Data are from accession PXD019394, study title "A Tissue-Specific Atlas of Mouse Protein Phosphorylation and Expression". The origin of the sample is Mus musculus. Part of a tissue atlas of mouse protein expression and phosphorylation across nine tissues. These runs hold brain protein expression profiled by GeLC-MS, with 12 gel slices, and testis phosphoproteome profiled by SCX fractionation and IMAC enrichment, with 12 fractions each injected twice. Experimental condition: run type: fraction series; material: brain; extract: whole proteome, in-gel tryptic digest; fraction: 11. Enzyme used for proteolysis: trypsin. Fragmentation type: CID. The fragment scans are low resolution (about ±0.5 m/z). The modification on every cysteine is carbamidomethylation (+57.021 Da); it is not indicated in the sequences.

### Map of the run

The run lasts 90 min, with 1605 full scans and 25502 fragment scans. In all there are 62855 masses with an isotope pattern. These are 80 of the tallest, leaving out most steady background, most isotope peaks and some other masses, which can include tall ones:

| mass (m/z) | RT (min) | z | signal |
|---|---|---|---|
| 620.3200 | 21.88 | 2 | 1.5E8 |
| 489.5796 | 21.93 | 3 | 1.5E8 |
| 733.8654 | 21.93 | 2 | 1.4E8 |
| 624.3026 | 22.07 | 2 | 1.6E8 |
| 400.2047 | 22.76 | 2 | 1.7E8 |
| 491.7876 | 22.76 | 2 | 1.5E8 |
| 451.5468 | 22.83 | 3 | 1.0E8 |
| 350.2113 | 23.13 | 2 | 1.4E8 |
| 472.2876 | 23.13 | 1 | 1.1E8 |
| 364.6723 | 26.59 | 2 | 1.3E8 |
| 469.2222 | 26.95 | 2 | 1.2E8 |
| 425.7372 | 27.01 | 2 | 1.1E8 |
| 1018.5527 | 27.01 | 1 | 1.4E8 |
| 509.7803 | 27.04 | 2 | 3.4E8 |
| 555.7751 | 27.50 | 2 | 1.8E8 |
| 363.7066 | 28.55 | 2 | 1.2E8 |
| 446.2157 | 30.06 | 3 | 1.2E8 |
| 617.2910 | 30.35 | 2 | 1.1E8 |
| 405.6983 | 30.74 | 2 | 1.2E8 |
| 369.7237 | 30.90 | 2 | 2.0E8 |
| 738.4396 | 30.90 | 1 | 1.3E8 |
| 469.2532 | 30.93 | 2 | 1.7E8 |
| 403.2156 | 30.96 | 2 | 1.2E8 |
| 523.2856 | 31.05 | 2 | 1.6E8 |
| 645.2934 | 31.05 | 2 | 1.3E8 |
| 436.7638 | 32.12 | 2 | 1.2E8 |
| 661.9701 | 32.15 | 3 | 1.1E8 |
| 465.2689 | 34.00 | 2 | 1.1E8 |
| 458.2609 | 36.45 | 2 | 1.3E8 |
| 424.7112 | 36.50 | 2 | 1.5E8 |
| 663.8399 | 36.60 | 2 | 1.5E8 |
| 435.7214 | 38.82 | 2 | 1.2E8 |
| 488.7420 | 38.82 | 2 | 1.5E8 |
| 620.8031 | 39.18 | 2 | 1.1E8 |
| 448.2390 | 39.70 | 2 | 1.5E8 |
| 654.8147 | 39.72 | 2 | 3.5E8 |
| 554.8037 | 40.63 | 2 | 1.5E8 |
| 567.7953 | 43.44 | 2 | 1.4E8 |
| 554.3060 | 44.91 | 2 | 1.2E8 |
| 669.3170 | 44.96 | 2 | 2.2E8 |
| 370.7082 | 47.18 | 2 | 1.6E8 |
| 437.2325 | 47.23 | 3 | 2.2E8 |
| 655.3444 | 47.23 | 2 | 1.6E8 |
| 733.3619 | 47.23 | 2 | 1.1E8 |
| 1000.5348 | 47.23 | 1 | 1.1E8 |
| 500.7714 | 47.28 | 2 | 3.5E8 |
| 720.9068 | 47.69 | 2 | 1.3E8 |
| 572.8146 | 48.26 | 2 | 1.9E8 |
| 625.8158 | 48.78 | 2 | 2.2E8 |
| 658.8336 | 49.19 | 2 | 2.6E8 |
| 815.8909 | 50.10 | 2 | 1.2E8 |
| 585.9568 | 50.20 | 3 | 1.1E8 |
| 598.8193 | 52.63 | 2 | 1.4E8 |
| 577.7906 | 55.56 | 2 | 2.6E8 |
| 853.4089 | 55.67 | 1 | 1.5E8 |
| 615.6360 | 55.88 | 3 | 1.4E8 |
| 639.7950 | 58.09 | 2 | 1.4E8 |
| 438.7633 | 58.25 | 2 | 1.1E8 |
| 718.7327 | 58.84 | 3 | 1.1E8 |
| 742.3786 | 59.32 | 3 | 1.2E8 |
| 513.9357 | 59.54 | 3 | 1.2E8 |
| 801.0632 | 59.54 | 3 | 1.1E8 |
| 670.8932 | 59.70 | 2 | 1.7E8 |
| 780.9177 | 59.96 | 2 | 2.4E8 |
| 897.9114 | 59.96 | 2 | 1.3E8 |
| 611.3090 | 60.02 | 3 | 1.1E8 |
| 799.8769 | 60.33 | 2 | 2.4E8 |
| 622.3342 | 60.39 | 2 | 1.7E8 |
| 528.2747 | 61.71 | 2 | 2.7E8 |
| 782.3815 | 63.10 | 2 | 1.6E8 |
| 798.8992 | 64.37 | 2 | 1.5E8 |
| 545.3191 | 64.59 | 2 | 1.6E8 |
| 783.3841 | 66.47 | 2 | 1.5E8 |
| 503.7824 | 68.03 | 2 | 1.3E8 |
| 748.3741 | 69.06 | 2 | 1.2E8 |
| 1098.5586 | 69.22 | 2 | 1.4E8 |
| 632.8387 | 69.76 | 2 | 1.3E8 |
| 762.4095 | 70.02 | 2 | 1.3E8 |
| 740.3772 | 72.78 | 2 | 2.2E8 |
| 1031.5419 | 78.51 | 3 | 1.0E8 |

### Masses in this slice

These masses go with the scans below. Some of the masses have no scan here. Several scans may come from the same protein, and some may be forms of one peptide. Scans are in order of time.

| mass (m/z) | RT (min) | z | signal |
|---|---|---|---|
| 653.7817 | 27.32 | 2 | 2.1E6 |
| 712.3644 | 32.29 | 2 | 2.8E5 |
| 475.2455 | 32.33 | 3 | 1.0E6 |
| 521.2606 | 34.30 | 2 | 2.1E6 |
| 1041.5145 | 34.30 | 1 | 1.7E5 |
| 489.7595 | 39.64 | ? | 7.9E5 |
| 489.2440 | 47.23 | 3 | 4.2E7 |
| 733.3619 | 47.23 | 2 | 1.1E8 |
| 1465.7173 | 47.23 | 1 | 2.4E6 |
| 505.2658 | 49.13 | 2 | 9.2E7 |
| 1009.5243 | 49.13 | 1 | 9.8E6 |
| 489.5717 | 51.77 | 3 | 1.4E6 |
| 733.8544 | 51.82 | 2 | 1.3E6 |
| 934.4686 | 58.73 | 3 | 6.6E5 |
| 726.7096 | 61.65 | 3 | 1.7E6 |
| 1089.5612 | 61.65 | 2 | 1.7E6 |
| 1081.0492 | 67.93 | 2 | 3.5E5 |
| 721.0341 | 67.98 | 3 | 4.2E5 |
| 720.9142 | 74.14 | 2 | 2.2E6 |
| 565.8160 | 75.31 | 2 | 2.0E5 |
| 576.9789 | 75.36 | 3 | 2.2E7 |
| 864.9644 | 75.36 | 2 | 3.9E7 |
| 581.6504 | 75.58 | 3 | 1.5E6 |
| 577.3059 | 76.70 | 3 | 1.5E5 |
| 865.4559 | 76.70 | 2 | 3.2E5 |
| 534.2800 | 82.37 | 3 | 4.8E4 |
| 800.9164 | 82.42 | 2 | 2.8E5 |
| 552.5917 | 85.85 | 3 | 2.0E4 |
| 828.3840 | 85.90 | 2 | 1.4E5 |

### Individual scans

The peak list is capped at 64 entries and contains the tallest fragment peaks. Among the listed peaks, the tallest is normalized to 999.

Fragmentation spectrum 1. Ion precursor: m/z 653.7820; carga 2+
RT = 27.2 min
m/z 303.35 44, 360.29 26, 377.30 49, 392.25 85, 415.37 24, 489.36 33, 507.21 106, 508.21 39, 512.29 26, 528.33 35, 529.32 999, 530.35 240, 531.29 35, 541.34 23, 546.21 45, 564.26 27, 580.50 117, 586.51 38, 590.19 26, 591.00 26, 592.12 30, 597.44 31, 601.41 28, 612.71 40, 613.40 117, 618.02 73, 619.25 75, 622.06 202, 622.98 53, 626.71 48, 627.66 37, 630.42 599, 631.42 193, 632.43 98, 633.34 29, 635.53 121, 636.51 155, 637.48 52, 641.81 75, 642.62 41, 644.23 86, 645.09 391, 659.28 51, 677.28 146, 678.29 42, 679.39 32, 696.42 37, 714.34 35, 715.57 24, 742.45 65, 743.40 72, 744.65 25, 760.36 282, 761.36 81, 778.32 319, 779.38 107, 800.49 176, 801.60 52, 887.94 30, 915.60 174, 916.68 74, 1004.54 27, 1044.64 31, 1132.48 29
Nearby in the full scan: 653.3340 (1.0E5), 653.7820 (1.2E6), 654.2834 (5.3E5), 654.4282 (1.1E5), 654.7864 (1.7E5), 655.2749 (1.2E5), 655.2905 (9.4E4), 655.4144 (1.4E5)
Annotation: 303.35 (y2); 392.25 (b3); 507.21 (b4); 508.21 (b4 M+1); 512.29 (y4-NH3); 529.32 (y4); 530.35 (y4 M+1); 546.21 (b5-H2O); 564.26 (b5); 580.50 (y10++); 613.40 (y5-NH3); 630.42 (y5); 631.42 (y5 M+1); 645.09 (parent-H2O++); 659.28 (b6-H2O); 677.28 (b6); 678.29 (b6 M+1); 743.40 (y6); 760.36 (b7-H2O); 778.32 (b7); 779.38 (b7 M+1); 800.49 (y7); 801.60 (y7 M+1); 915.60 (y8); 916.68 (y8 M+1); 1004.54 (b9); 1044.64 (y9); 1132.48 (b10)
Sequence: M[Oxidation]N[Deamidated]EDGLTPEQR, secure
Source protein: Visinin-like protein 1 (Vsnl1, P62761)

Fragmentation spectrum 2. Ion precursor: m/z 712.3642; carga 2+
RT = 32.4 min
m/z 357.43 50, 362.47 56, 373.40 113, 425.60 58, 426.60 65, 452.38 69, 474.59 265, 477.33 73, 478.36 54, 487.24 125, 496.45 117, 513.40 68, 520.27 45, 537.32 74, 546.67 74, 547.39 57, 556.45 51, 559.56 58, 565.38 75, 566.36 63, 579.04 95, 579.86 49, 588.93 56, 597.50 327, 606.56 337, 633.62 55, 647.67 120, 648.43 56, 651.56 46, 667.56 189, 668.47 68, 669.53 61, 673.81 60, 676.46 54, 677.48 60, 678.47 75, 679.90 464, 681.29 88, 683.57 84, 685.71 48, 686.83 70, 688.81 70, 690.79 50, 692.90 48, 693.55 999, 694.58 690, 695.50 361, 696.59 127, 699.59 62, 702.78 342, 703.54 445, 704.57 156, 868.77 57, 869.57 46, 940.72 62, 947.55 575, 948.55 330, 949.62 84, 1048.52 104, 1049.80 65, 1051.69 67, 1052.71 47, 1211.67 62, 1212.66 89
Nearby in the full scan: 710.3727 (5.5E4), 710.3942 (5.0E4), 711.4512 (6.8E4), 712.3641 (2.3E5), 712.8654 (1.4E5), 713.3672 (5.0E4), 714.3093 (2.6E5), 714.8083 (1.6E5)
Annotation: 373.40 (y3); 474.59 (y8++); 477.33 (b4); 487.24 (y4); 556.45 (b5-H2O); 597.50 (y10-H2O++); 606.56 (y10++); 693.55 (b6-H2O); 703.54 (parent-H2O++); 947.55 (y8); 948.55 (y8 M+1); 1048.52 (y9); 1051.69 (b9); 1052.71 (b9 M+1); 1211.67 (y10)
Sequence: LVYTPHPENPEK, secure
Source protein: PRELI domain containing protein 3A (Prelid3a, Q8VE85)

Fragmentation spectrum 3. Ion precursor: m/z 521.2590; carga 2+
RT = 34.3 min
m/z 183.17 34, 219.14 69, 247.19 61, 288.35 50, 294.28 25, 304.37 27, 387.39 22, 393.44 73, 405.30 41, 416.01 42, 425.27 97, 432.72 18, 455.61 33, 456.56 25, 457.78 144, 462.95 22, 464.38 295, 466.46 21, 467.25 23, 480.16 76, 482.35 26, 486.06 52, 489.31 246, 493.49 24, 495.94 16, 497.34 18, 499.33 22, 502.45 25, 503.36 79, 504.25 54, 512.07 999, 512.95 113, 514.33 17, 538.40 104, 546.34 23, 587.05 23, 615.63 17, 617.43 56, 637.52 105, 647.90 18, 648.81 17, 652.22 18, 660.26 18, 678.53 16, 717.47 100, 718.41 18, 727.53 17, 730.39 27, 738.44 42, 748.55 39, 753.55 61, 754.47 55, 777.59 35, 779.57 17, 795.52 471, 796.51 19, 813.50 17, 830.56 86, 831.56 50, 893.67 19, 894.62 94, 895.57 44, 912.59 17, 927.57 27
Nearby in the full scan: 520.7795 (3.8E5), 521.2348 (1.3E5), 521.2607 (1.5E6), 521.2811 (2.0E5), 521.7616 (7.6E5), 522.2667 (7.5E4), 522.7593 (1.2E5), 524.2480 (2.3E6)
Annotation: 219.14 (a2); 247.19 (b2); 294.28 (y2); 304.37 (b3); 405.30 (b4); 425.27 (y3); 512.07 (parent-H2O++); 538.40 (y4); 617.43 (b6); 637.52 (y5); 730.39 (b7-H2O); 738.44 (y6); 748.55 (b7); 777.59 (y7-H2O); 795.52 (y7); 796.51 (y7 M+1); 894.62 (y8)
Sequence: M[Oxidation]VGTVIMM[Oxidation]K, secure
Source protein: Visinin-like protein 1 (Vsnl1, P62761)

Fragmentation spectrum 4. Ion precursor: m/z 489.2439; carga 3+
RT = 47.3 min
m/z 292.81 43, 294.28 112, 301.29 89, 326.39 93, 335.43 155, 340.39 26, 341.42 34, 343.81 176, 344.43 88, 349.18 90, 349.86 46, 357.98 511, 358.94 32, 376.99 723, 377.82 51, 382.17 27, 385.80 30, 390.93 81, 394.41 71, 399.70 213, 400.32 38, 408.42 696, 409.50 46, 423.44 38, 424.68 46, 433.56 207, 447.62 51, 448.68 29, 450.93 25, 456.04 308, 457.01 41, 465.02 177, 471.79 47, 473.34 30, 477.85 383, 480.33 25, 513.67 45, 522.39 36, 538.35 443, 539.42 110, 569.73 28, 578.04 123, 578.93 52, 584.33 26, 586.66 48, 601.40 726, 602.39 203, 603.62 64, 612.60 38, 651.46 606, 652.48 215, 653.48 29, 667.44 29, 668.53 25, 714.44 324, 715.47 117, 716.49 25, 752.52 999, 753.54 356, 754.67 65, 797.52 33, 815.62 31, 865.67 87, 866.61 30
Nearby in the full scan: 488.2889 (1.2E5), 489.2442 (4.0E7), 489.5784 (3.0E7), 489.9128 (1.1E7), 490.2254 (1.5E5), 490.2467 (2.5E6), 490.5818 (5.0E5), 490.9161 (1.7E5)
Annotation: 294.28 (y2); 301.29 (b5++); 326.39 (y5++); 357.98 (b6++); 376.99 (y6++); 408.42 (b7++); 423.44 (y3); 433.56 (y7++); 456.04 (b8-H2O++); 465.02 (b8++); 473.34 (b4); 522.39 (b9++); 538.35 (y4); 539.42 (y4 M+1); 578.04 (b10-H2O++); 584.33 (b5-NH3); 601.40 (b5); 602.39 (b5 M+1); 651.46 (y5); 652.48 (y5 M+1); 714.44 (b6); 715.47 (b6 M+1); 752.52 (y6); 753.54 (y6 M+1); 797.52 (b7-H2O); 815.62 (b7); 865.67 (y7); 866.61 (y7 M+1)
Sequence: NKDDQITLDEFK, secure
Source protein: Visinin-like protein 1 (Vsnl1, P62761)

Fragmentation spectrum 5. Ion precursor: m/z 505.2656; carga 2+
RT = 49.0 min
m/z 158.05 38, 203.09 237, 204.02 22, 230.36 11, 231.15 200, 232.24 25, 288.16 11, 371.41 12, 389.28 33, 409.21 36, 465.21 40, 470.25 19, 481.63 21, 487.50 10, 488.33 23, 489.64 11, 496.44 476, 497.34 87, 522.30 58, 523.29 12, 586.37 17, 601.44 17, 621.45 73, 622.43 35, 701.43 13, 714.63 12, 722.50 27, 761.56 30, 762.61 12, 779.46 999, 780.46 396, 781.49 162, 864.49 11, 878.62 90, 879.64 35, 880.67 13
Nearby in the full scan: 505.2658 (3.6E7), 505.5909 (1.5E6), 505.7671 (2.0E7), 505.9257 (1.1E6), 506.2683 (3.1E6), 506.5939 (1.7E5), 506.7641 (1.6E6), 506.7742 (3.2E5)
Annotation: 203.09 (a2); 231.15 (b2); 389.28 (b4); 409.21 (y3); 488.33 (b5); 496.44 (parent-H2O++); 522.30 (y4); 523.29 (y4 M+1); 601.44 (b6); 621.45 (y5); 622.43 (y5 M+1); 722.50 (y6); 761.56 (y7-H2O); 762.61 (y7-H2O M+1); 779.46 (y7); 780.46 (y7 M+1); 878.62 (y8); 879.64 (y8 M+1)
Sequence: MVGTVIMMK, secure
Source protein: Visinin-like protein 1 (Vsnl1, P62761)

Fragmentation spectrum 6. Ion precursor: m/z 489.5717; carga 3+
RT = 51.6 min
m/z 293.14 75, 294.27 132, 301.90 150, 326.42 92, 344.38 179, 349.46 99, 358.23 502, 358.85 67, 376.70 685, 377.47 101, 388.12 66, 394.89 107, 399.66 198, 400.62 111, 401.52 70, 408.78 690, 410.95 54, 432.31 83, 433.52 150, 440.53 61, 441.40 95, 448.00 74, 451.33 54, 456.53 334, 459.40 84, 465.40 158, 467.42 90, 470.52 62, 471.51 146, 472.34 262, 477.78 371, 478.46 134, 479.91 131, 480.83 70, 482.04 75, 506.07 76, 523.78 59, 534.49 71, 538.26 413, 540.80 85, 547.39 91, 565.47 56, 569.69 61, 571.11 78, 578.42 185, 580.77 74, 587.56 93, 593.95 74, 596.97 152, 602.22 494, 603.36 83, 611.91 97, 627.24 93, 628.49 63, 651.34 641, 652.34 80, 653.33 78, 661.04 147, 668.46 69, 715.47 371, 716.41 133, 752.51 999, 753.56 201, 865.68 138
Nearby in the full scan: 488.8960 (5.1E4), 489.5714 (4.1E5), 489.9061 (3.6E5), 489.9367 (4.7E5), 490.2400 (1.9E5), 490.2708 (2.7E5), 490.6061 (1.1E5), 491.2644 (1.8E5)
Compared with scan 4, this peptide measures about 0.98 Da heavier. Recurring here: that scan's y2, y4, y5, y5++, y6, y6++, y7 and y7++.
Annotation: 294.27 (y2); 301.90 (b5++); 326.42 (y5++); 349.46 (b6-H2O++); 358.23 (b6++); 376.70 (y6++); 408.78 (b7++); 433.52 (y7++); 456.53 (b8-H2O++); 465.40 (b8++); 538.26 (y4); 587.56 (b10++); 602.22 (b5); 603.36 (b5 M+1); 651.34 (y5); 652.34 (y5 M+1); 661.04 (b11++); 715.47 (b6); 716.41 (b6 M+1); 752.51 (y6); 753.56 (y6 M+1); 865.68 (y7)
Sequence: N[Deamidated]KDDQITLDEFK, probable; alternatively NKDDQ[Deamidated]ITLDEFK, outside chance
These differ only in where the modification sits.
Source protein: Visinin-like protein 1 (Vsnl1, P62761)

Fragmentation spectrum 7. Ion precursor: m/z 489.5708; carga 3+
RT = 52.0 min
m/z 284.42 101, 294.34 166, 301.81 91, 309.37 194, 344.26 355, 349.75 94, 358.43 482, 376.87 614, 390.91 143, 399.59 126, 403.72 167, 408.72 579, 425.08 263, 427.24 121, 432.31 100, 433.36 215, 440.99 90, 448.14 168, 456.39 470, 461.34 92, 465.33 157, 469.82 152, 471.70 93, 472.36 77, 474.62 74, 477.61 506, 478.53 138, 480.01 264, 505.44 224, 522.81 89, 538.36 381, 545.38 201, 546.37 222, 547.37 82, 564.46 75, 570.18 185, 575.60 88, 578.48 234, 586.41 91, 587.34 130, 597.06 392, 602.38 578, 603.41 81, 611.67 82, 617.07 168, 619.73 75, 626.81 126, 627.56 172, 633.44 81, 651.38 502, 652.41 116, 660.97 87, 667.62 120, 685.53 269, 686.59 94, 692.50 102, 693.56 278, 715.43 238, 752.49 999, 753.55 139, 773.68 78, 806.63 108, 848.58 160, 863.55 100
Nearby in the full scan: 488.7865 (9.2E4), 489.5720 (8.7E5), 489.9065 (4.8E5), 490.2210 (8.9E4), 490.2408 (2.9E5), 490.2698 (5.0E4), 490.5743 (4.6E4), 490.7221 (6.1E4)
The same precursor as scan 6 and at about the same time. Recurring here: scan 6's b10++, b11++, y2, y4, y5, y6, y6++ and y7++.
Annotation: 294.34 (y2); 301.81 (b5++); 358.43 (b6++); 376.87 (y6++); 408.72 (b7++); 433.36 (y7++); 465.33 (b8++); 522.81 (b9++); 538.36 (y4); 587.34 (b10++); 602.38 (b5); 603.41 (b5 M+1); 633.44 (y5-H2O); 651.38 (y5); 652.41 (y5 M+1); 660.97 (b11++); 715.43 (b6); 752.49 (y6); 753.55 (y6 M+1)
Sequence: N[Deamidated]KDDQITLDEFK, probable; alternatively NKDDQ[Deamidated]ITLDEFK, outside chance
These differ only in where the modification sits.
Source protein: Visinin-like protein 1 (Vsnl1, P62761)

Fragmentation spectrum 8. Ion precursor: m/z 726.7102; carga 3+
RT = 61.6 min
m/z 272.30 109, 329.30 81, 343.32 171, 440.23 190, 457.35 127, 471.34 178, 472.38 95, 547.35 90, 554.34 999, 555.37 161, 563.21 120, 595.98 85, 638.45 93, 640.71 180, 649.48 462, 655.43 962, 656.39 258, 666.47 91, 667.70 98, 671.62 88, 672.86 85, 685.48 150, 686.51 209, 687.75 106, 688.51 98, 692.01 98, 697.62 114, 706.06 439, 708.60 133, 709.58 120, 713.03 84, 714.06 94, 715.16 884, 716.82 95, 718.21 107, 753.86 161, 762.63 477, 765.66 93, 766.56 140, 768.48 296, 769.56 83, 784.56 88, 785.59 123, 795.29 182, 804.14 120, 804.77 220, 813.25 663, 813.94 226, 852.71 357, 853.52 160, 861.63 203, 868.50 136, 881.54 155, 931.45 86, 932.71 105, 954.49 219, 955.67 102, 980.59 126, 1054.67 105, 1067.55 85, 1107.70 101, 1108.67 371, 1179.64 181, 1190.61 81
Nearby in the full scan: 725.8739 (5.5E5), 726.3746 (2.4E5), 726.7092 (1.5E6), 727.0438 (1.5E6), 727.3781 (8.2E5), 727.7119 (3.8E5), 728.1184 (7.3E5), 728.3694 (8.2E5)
Annotation: 272.30 (y2); 329.30 (y3); 440.23 (b4-NH3 or y4-NH3); 457.35 (y4 or b4); 554.34 (y5 or b5); 563.21 (y10++); 649.48 (b12++); 655.43 (y6); 656.39 (y6 M+1); 706.06 (b13++); 762.63 (b14++); 768.48 (y7); 804.14 (b15-H2O++ or y15-H2O++); 813.25 (y15++ or b15++); 852.71 (b16-H2O++ or y16-H2O++); 861.63 (y16++ or b16++); 868.50 (b8); 881.54 (y8); 1054.67 (b10)
Sequence: QQEAPSNLSVNELLTPQGPR, secure
Source protein: a variant or close relative of Serine/threonine-protein kinase A-Raf (Araf, P04627)

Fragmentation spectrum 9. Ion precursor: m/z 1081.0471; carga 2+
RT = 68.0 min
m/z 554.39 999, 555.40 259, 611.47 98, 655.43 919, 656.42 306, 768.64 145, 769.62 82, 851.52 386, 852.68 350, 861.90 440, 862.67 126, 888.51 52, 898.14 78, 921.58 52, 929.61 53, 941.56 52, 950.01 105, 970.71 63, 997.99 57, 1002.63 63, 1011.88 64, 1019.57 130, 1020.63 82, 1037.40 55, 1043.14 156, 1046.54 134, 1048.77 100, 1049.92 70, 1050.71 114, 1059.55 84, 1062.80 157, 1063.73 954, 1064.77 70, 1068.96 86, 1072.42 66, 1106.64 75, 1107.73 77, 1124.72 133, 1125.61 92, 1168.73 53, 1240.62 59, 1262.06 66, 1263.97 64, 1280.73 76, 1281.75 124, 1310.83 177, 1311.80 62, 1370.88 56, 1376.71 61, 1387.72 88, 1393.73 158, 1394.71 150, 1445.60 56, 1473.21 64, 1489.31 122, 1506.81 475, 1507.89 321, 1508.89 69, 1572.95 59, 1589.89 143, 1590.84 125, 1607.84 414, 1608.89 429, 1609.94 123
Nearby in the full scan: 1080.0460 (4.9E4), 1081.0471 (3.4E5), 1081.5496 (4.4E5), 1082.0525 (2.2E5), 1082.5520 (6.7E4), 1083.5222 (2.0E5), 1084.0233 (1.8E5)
Against scan 8, this peptide measures about 17.03 Da lighter. Shared peaks include scan 8's y6 and y7. Moved by the same mass: that scan's b8 to 851.52.
Annotation: 554.39 (y5); 555.40 (y5 M+1); 655.43 (y6); 656.42 (y6 M+1); 768.64 (y7); 851.52 (b8); 861.90 (y16++); 921.58 (b9-NH3); 1019.57 (b10-H2O); 1020.63 (b10-H2O M+1); 1106.64 (y10-H2O); 1107.73 (y10-NH3); 1124.72 (y10); 1125.61 (y10 M+1); 1280.73 (b12); 1310.83 (y12); 1311.80 (y12 M+1); 1376.71 (b13-NH3); 1393.73 (b13); 1394.71 (b13 M+1); 1506.81 (b14); 1507.89 (b14 M+1); 1589.89 (b15-H2O); 1607.84 (b15); 1608.89 (b15 M+1)
Sequence: [Gln->pyro-Glu]-QQEAPSNLSVNELLTPQGPR, probable
Source protein: a variant or close relative of Serine/threonine-protein kinase A-Raf (Araf, P04627)

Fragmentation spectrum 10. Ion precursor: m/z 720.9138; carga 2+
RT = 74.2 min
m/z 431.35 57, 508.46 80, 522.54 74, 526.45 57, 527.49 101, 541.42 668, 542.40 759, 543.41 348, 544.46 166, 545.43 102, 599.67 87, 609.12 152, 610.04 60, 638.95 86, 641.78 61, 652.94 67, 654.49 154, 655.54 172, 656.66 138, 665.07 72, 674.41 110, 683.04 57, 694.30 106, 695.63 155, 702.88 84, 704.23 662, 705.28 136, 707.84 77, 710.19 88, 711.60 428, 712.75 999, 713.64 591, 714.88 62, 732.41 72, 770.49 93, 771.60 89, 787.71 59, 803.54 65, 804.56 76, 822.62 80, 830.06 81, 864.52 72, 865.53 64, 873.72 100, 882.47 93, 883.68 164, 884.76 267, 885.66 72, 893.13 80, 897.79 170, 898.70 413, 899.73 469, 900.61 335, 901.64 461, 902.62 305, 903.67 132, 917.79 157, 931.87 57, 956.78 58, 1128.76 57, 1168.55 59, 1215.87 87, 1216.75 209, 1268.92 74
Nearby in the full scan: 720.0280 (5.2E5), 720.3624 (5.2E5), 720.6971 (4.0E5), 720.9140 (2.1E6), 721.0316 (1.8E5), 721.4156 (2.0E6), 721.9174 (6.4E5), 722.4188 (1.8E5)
Annotation: 526.45 (b5-H2O); 541.42 (y5); 544.46 (b5); 654.49 (y6); 711.60 (y7); 897.79 (y8)
Sequence: LLSTEWGLPGLVR, probable
Source protein: PRELI domain containing protein 3A (Prelid3a, Q8VE85)

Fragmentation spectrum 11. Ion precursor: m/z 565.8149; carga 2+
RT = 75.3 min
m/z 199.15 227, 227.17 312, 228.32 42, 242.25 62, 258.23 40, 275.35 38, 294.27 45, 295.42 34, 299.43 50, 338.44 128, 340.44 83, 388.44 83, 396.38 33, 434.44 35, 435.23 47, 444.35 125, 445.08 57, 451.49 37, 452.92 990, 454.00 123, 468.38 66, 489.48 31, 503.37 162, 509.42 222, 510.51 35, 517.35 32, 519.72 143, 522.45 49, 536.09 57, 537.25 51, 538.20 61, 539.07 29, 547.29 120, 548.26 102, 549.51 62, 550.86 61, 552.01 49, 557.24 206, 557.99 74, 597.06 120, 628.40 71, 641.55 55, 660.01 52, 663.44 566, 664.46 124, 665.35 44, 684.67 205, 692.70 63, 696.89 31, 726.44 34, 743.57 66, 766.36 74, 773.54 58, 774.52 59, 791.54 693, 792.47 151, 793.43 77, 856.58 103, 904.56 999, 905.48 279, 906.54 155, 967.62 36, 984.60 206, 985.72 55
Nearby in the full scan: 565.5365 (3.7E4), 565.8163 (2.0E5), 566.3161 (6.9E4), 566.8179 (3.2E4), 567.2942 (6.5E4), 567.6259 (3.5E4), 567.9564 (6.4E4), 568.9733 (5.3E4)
Annotation: 199.15 (a2); 227.17 (b2); 258.23 (y2-NH3); 275.35 (y2); 340.44 (b3); 388.44 (y3); 396.38 (y6++); 451.49 (b4-NH3); 452.92 (y7++); 468.38 (b4); 503.37 (y4); 509.42 (y8++); 557.24 (parent-H2O++); 628.40 (b5); 663.44 (y5); 664.46 (y5 M+1); 726.44 (b6-NH3); 743.57 (b6); 773.54 (y6-H2O); 774.52 (y6-NH3); 791.54 (y6); 792.47 (y6 M+1); 856.58 (b7); 904.56 (y7); 905.48 (y7 M+1); 967.62 (b8-NH3); 984.60 (b8); 985.72 (b8 M+1)
Sequence: LLLQCDIQK, secure
Source protein: Visinin-like protein 1 (Vsnl1, P62761)

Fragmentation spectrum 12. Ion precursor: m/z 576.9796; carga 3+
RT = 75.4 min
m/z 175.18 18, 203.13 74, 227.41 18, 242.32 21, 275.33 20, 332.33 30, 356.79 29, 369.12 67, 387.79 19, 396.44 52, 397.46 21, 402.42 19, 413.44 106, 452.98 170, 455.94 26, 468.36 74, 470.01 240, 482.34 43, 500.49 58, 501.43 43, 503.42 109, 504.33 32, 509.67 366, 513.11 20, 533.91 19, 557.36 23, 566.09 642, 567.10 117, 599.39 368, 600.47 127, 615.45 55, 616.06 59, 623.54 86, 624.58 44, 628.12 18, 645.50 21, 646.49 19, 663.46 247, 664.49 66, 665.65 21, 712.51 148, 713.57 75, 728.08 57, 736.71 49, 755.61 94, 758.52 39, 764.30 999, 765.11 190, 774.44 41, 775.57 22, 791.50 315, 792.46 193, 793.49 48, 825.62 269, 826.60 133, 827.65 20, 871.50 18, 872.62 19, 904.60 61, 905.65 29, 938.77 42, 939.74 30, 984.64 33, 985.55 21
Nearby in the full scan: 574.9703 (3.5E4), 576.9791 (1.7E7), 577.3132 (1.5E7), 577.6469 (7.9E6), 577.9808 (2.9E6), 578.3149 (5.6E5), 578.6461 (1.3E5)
Relative to scan 11, this peptide measures about 598.30 Da heavier. Shared peaks include scan 11's y2, y4, y5, y6, y6++, y7, y7++ and y8++. Moved by the same mass: scan 11's b2 to 825.62 (b8 here), b3 to 938.77 (b9 here).
Annotation: 203.13 (b2); 275.33 (y2); 332.33 (y5++); 356.79 (b7++); 396.44 (y6++); 413.44 (b8++); 452.98 (y7++); 470.01 (b9++); 482.34 (b5-H2O); 503.42 (y4); 504.33 (y4 M+1); 509.67 (y8++); 566.09 (y9++); 599.39 (b6); 600.47 (b6 M+1); 615.45 (y10++); 645.50 (y5-H2O); 663.46 (y5); 664.49 (y5 M+1); 712.51 (b7); 713.57 (b7 M+1); 728.08 (b13++); 764.30 (y13++); 774.44 (y6-NH3); 775.57 (y6-NH3 M+1); 791.50 (y6); 792.46 (y6 M+1); 825.62 (b8); 826.60 (b8 M+1); 904.60 (y7); 905.65 (y7 M+1); 938.77 (b9); 939.74 (b9 M+1)
Sequence: SDPSIVLLLQCDIQK, secure
Source protein: Visinin-like protein 1 (Vsnl1, P62761)

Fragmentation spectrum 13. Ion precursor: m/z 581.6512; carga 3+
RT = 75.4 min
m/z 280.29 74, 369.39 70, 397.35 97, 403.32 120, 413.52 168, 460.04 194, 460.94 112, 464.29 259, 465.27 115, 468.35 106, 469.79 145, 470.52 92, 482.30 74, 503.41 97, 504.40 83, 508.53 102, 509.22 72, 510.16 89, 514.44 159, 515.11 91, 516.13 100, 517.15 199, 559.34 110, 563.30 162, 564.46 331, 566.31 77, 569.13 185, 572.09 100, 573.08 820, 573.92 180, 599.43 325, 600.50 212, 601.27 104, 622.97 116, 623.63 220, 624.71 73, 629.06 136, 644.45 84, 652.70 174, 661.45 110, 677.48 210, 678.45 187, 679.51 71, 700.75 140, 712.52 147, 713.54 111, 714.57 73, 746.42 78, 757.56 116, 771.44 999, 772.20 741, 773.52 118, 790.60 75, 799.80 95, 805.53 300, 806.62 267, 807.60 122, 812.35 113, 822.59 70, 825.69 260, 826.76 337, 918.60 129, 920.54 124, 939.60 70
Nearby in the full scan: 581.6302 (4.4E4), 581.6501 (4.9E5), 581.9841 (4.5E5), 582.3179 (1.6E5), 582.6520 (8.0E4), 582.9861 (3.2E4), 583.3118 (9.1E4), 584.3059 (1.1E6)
Annotation: none made
Sequence: no peptide assigned

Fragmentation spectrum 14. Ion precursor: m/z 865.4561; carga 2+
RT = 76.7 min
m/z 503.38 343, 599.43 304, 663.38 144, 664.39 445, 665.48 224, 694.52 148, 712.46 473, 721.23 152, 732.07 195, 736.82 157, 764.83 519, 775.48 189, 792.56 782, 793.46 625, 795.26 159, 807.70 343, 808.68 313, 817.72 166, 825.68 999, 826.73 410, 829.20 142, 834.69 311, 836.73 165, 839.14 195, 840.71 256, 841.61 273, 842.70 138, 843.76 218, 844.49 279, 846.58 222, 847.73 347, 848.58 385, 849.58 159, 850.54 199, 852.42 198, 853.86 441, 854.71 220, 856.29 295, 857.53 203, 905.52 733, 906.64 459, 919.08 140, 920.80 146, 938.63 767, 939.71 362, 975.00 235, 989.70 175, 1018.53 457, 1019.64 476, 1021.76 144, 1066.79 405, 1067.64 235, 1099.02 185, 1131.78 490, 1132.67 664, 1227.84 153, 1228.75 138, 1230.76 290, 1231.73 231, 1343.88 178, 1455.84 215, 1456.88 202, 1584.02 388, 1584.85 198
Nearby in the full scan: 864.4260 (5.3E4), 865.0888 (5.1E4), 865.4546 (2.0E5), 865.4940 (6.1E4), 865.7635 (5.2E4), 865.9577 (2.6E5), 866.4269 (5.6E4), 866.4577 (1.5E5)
Relative to scan 12, this peptide measures about 0.98 Da heavier. The peaks in common include that scan's b6, b7, b8, b9, y4 and y5.
Annotation: 503.38 (y4); 599.43 (b6); 663.38 (y5); 694.52 (b7-H2O); 712.46 (b7); 764.83 (y13++); 775.48 (y6-NH3); 792.56 (y6); 825.68 (b8); 826.73 (b8 M+1); 905.52 (y7); 906.64 (y7 M+1); 938.63 (b9); 939.71 (b9 M+1); 1018.53 (y8); 1131.78 (y9); 1227.84 (b11); 1228.75 (b11 M+1); 1230.76 (y10); 1231.73 (y10 M+1); 1343.88 (y11); 1455.84 (b13); 1456.88 (b13 M+1); 1584.02 (b14); 1584.85 (b14 M+1)
Sequence: SDPSIVLLLQ[Deamidated]CDIQK, probable; alternatively SDPSIVLLLQCDIQ[Deamidated]K, outside chance
These differ only in where the modification sits.
Source protein: Visinin-like protein 1 (Vsnl1, P62761)

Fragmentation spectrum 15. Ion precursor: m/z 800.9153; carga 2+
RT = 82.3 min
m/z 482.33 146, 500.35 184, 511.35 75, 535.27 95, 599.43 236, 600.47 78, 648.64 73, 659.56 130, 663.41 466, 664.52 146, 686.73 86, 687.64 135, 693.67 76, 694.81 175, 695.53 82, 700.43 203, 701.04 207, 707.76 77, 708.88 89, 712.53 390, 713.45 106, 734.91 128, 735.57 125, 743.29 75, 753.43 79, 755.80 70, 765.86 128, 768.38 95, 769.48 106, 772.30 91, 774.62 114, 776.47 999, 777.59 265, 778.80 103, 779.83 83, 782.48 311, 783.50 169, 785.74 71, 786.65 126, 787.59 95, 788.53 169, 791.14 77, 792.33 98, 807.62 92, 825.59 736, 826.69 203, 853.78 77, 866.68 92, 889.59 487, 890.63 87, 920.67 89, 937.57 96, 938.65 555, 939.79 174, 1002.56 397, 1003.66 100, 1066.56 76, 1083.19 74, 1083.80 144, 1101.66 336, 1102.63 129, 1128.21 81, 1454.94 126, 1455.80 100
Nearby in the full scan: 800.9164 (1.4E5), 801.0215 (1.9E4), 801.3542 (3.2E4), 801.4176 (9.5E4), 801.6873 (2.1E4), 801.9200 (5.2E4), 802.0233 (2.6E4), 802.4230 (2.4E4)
Relative to scan 12, this peptide measures about 128.10 Da lighter. The peaks in common include scan 12's b6, b7, b8 and b9. Shifted by that mass: that scan's y5 to 535.27 (y4 here), y6 to 663.41 (y5 here), y7 to 776.47 (y6 here).
Annotation: 482.33 (b5-H2O); 500.35 (b5); 535.27 (y4); 599.43 (b6); 600.47 (b6 M+1); 663.41 (y5); 664.52 (y5 M+1); 712.53 (b7); 713.45 (b7 M+1); 776.47 (y6); 777.59 (y6 M+1); 807.62 (b8-H2O); 825.59 (b8); 826.69 (b8 M+1); 889.59 (y7); 890.63 (y7 M+1); 920.67 (b9-H2O); 938.65 (b9); 939.79 (b9 M+1); 1002.56 (y8); 1003.66 (y8 M+1); 1101.66 (y9); 1102.63 (y9 M+1); 1454.94 (b13); 1455.80 (b13 M+1)
Sequence: SDPSIVLLLQCDIQ, secure
Source protein: Visinin-like protein 1 (Vsnl1, P62761)

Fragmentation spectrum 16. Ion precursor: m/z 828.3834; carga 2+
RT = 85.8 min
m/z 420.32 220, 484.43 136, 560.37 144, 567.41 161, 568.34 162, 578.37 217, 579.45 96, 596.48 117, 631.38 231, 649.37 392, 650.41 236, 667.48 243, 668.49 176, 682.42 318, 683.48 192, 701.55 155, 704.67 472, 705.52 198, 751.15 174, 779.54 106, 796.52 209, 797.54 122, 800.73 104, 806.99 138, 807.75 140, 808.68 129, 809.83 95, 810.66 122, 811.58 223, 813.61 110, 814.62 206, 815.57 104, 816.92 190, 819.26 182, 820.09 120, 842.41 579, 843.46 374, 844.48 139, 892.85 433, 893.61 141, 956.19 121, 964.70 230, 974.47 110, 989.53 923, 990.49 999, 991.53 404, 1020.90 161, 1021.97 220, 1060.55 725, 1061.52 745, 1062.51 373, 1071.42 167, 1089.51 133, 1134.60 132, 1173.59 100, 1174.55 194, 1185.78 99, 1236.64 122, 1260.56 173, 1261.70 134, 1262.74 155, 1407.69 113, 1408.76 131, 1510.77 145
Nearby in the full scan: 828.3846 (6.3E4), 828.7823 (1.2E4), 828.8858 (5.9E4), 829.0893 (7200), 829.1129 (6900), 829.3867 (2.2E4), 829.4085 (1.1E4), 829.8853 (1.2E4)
Annotation: 420.32 (y3); 567.41 (y4); 568.34 (a5); 578.37 (b5-H2O); 579.45 (b5-H2O M+1); 596.48 (b5); 649.37 (b6-H2O); 667.48 (b6); 682.42 (y5); 704.67 (y11++); 796.52 (b7-H2O); 797.54 (b7-H2O M+1); 814.62 (b7); 815.57 (b7 M+1); 842.41 (y6); 843.46 (y6 M+1); 974.47 (b8); 989.53 (y7); 1060.55 (y8); 1089.51 (b9); 1173.59 (y9); 1236.64 (b10); 1260.56 (y10); 1261.70 (y10 M+1); 1407.69 (y11)
Sequence: TFFSLAFCDFCLK, secure
Source protein: Serine/threonine-protein kinase A-Raf (Araf, P04627)

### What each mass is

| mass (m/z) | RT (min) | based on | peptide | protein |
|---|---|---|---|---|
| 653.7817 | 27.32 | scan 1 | M[Oxidation]N[Deamidated]EDGLTPEQR | Vsnl1 |
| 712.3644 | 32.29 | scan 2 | LVYTPHPENPEK | Prelid3a |
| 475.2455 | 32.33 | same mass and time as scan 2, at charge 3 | LVYTPHPENPEK | Prelid3a |
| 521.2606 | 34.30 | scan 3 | M[Oxidation]VGTVIMM[Oxidation]K | Vsnl1 |
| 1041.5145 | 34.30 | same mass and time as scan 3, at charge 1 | M[Oxidation]VGTVIMM[Oxidation]K | Vsnl1 |
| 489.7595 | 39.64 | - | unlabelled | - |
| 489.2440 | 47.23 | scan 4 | NKDDQITLDEFK | Vsnl1 |
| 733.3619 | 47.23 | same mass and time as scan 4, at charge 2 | NKDDQITLDEFK | Vsnl1 |
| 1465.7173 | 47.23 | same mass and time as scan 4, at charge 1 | NKDDQITLDEFK | Vsnl1 |
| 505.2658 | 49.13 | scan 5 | MVGTVIMMK | Vsnl1 |
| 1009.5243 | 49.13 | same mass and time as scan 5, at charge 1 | MVGTVIMMK | Vsnl1 |
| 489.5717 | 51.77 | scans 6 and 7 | N[Deamidated]KDDQITLDEFK (site uncertain) | Vsnl1 |
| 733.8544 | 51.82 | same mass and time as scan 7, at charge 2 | N[Deamidated]KDDQITLDEFK (site uncertain) | Vsnl1 |
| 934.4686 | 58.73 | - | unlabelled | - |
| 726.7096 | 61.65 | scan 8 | QQEAPSNLSVNELLTPQGPR | a variant or close relative of Araf |
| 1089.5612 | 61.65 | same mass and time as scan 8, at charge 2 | QQEAPSNLSVNELLTPQGPR | a variant or close relative of Araf |
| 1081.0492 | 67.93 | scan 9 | [Gln->pyro-Glu]-QQEAPSNLSVNELLTPQGPR | a variant or close relative of Araf |
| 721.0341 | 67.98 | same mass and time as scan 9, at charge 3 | [Gln->pyro-Glu]-QQEAPSNLSVNELLTPQGPR | a variant or close relative of Araf |
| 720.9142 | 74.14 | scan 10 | LLSTEWGLPGLVR | Prelid3a |
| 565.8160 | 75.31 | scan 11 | LLLQCDIQK | Vsnl1 |
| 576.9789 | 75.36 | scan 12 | SDPSIVLLLQCDIQK | Vsnl1 |
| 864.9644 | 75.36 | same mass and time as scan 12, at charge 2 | SDPSIVLLLQCDIQK | Vsnl1 |
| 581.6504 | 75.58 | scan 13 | unlabelled | - |
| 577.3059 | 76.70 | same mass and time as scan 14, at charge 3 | SDPSIVLLLQ[Deamidated]CDIQK (site uncertain) | Vsnl1 |
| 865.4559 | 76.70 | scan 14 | SDPSIVLLLQ[Deamidated]CDIQK (site uncertain) | Vsnl1 |
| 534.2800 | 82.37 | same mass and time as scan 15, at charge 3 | SDPSIVLLLQCDIQ | Vsnl1 |
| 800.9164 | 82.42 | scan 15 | SDPSIVLLLQCDIQ | Vsnl1 |
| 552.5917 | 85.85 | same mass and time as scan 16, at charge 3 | TFFSLAFCDFCLK | Araf |
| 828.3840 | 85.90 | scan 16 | TFFSLAFCDFCLK | Araf |

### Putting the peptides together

- Scans 1, 3, 4, 5, 6, 7, 11, 12, 14 and 15: 6 peptides of Visinin-like protein 1 (Vsnl1, P62761). These scans cover residues 131-150, 161-172 and 177-191 of its 191 residues.
- Scans 2 and 10: 2 peptides of PRELI domain containing protein 3A (Prelid3a, Q8VE85). These scans cover residues 54-66 and 110-121 of its 172 residues.
- Scans 8, 9 and 16: 2 peptides of Serine/threonine-protein kinase A-Raf (Araf, P04627) or of its close relatives.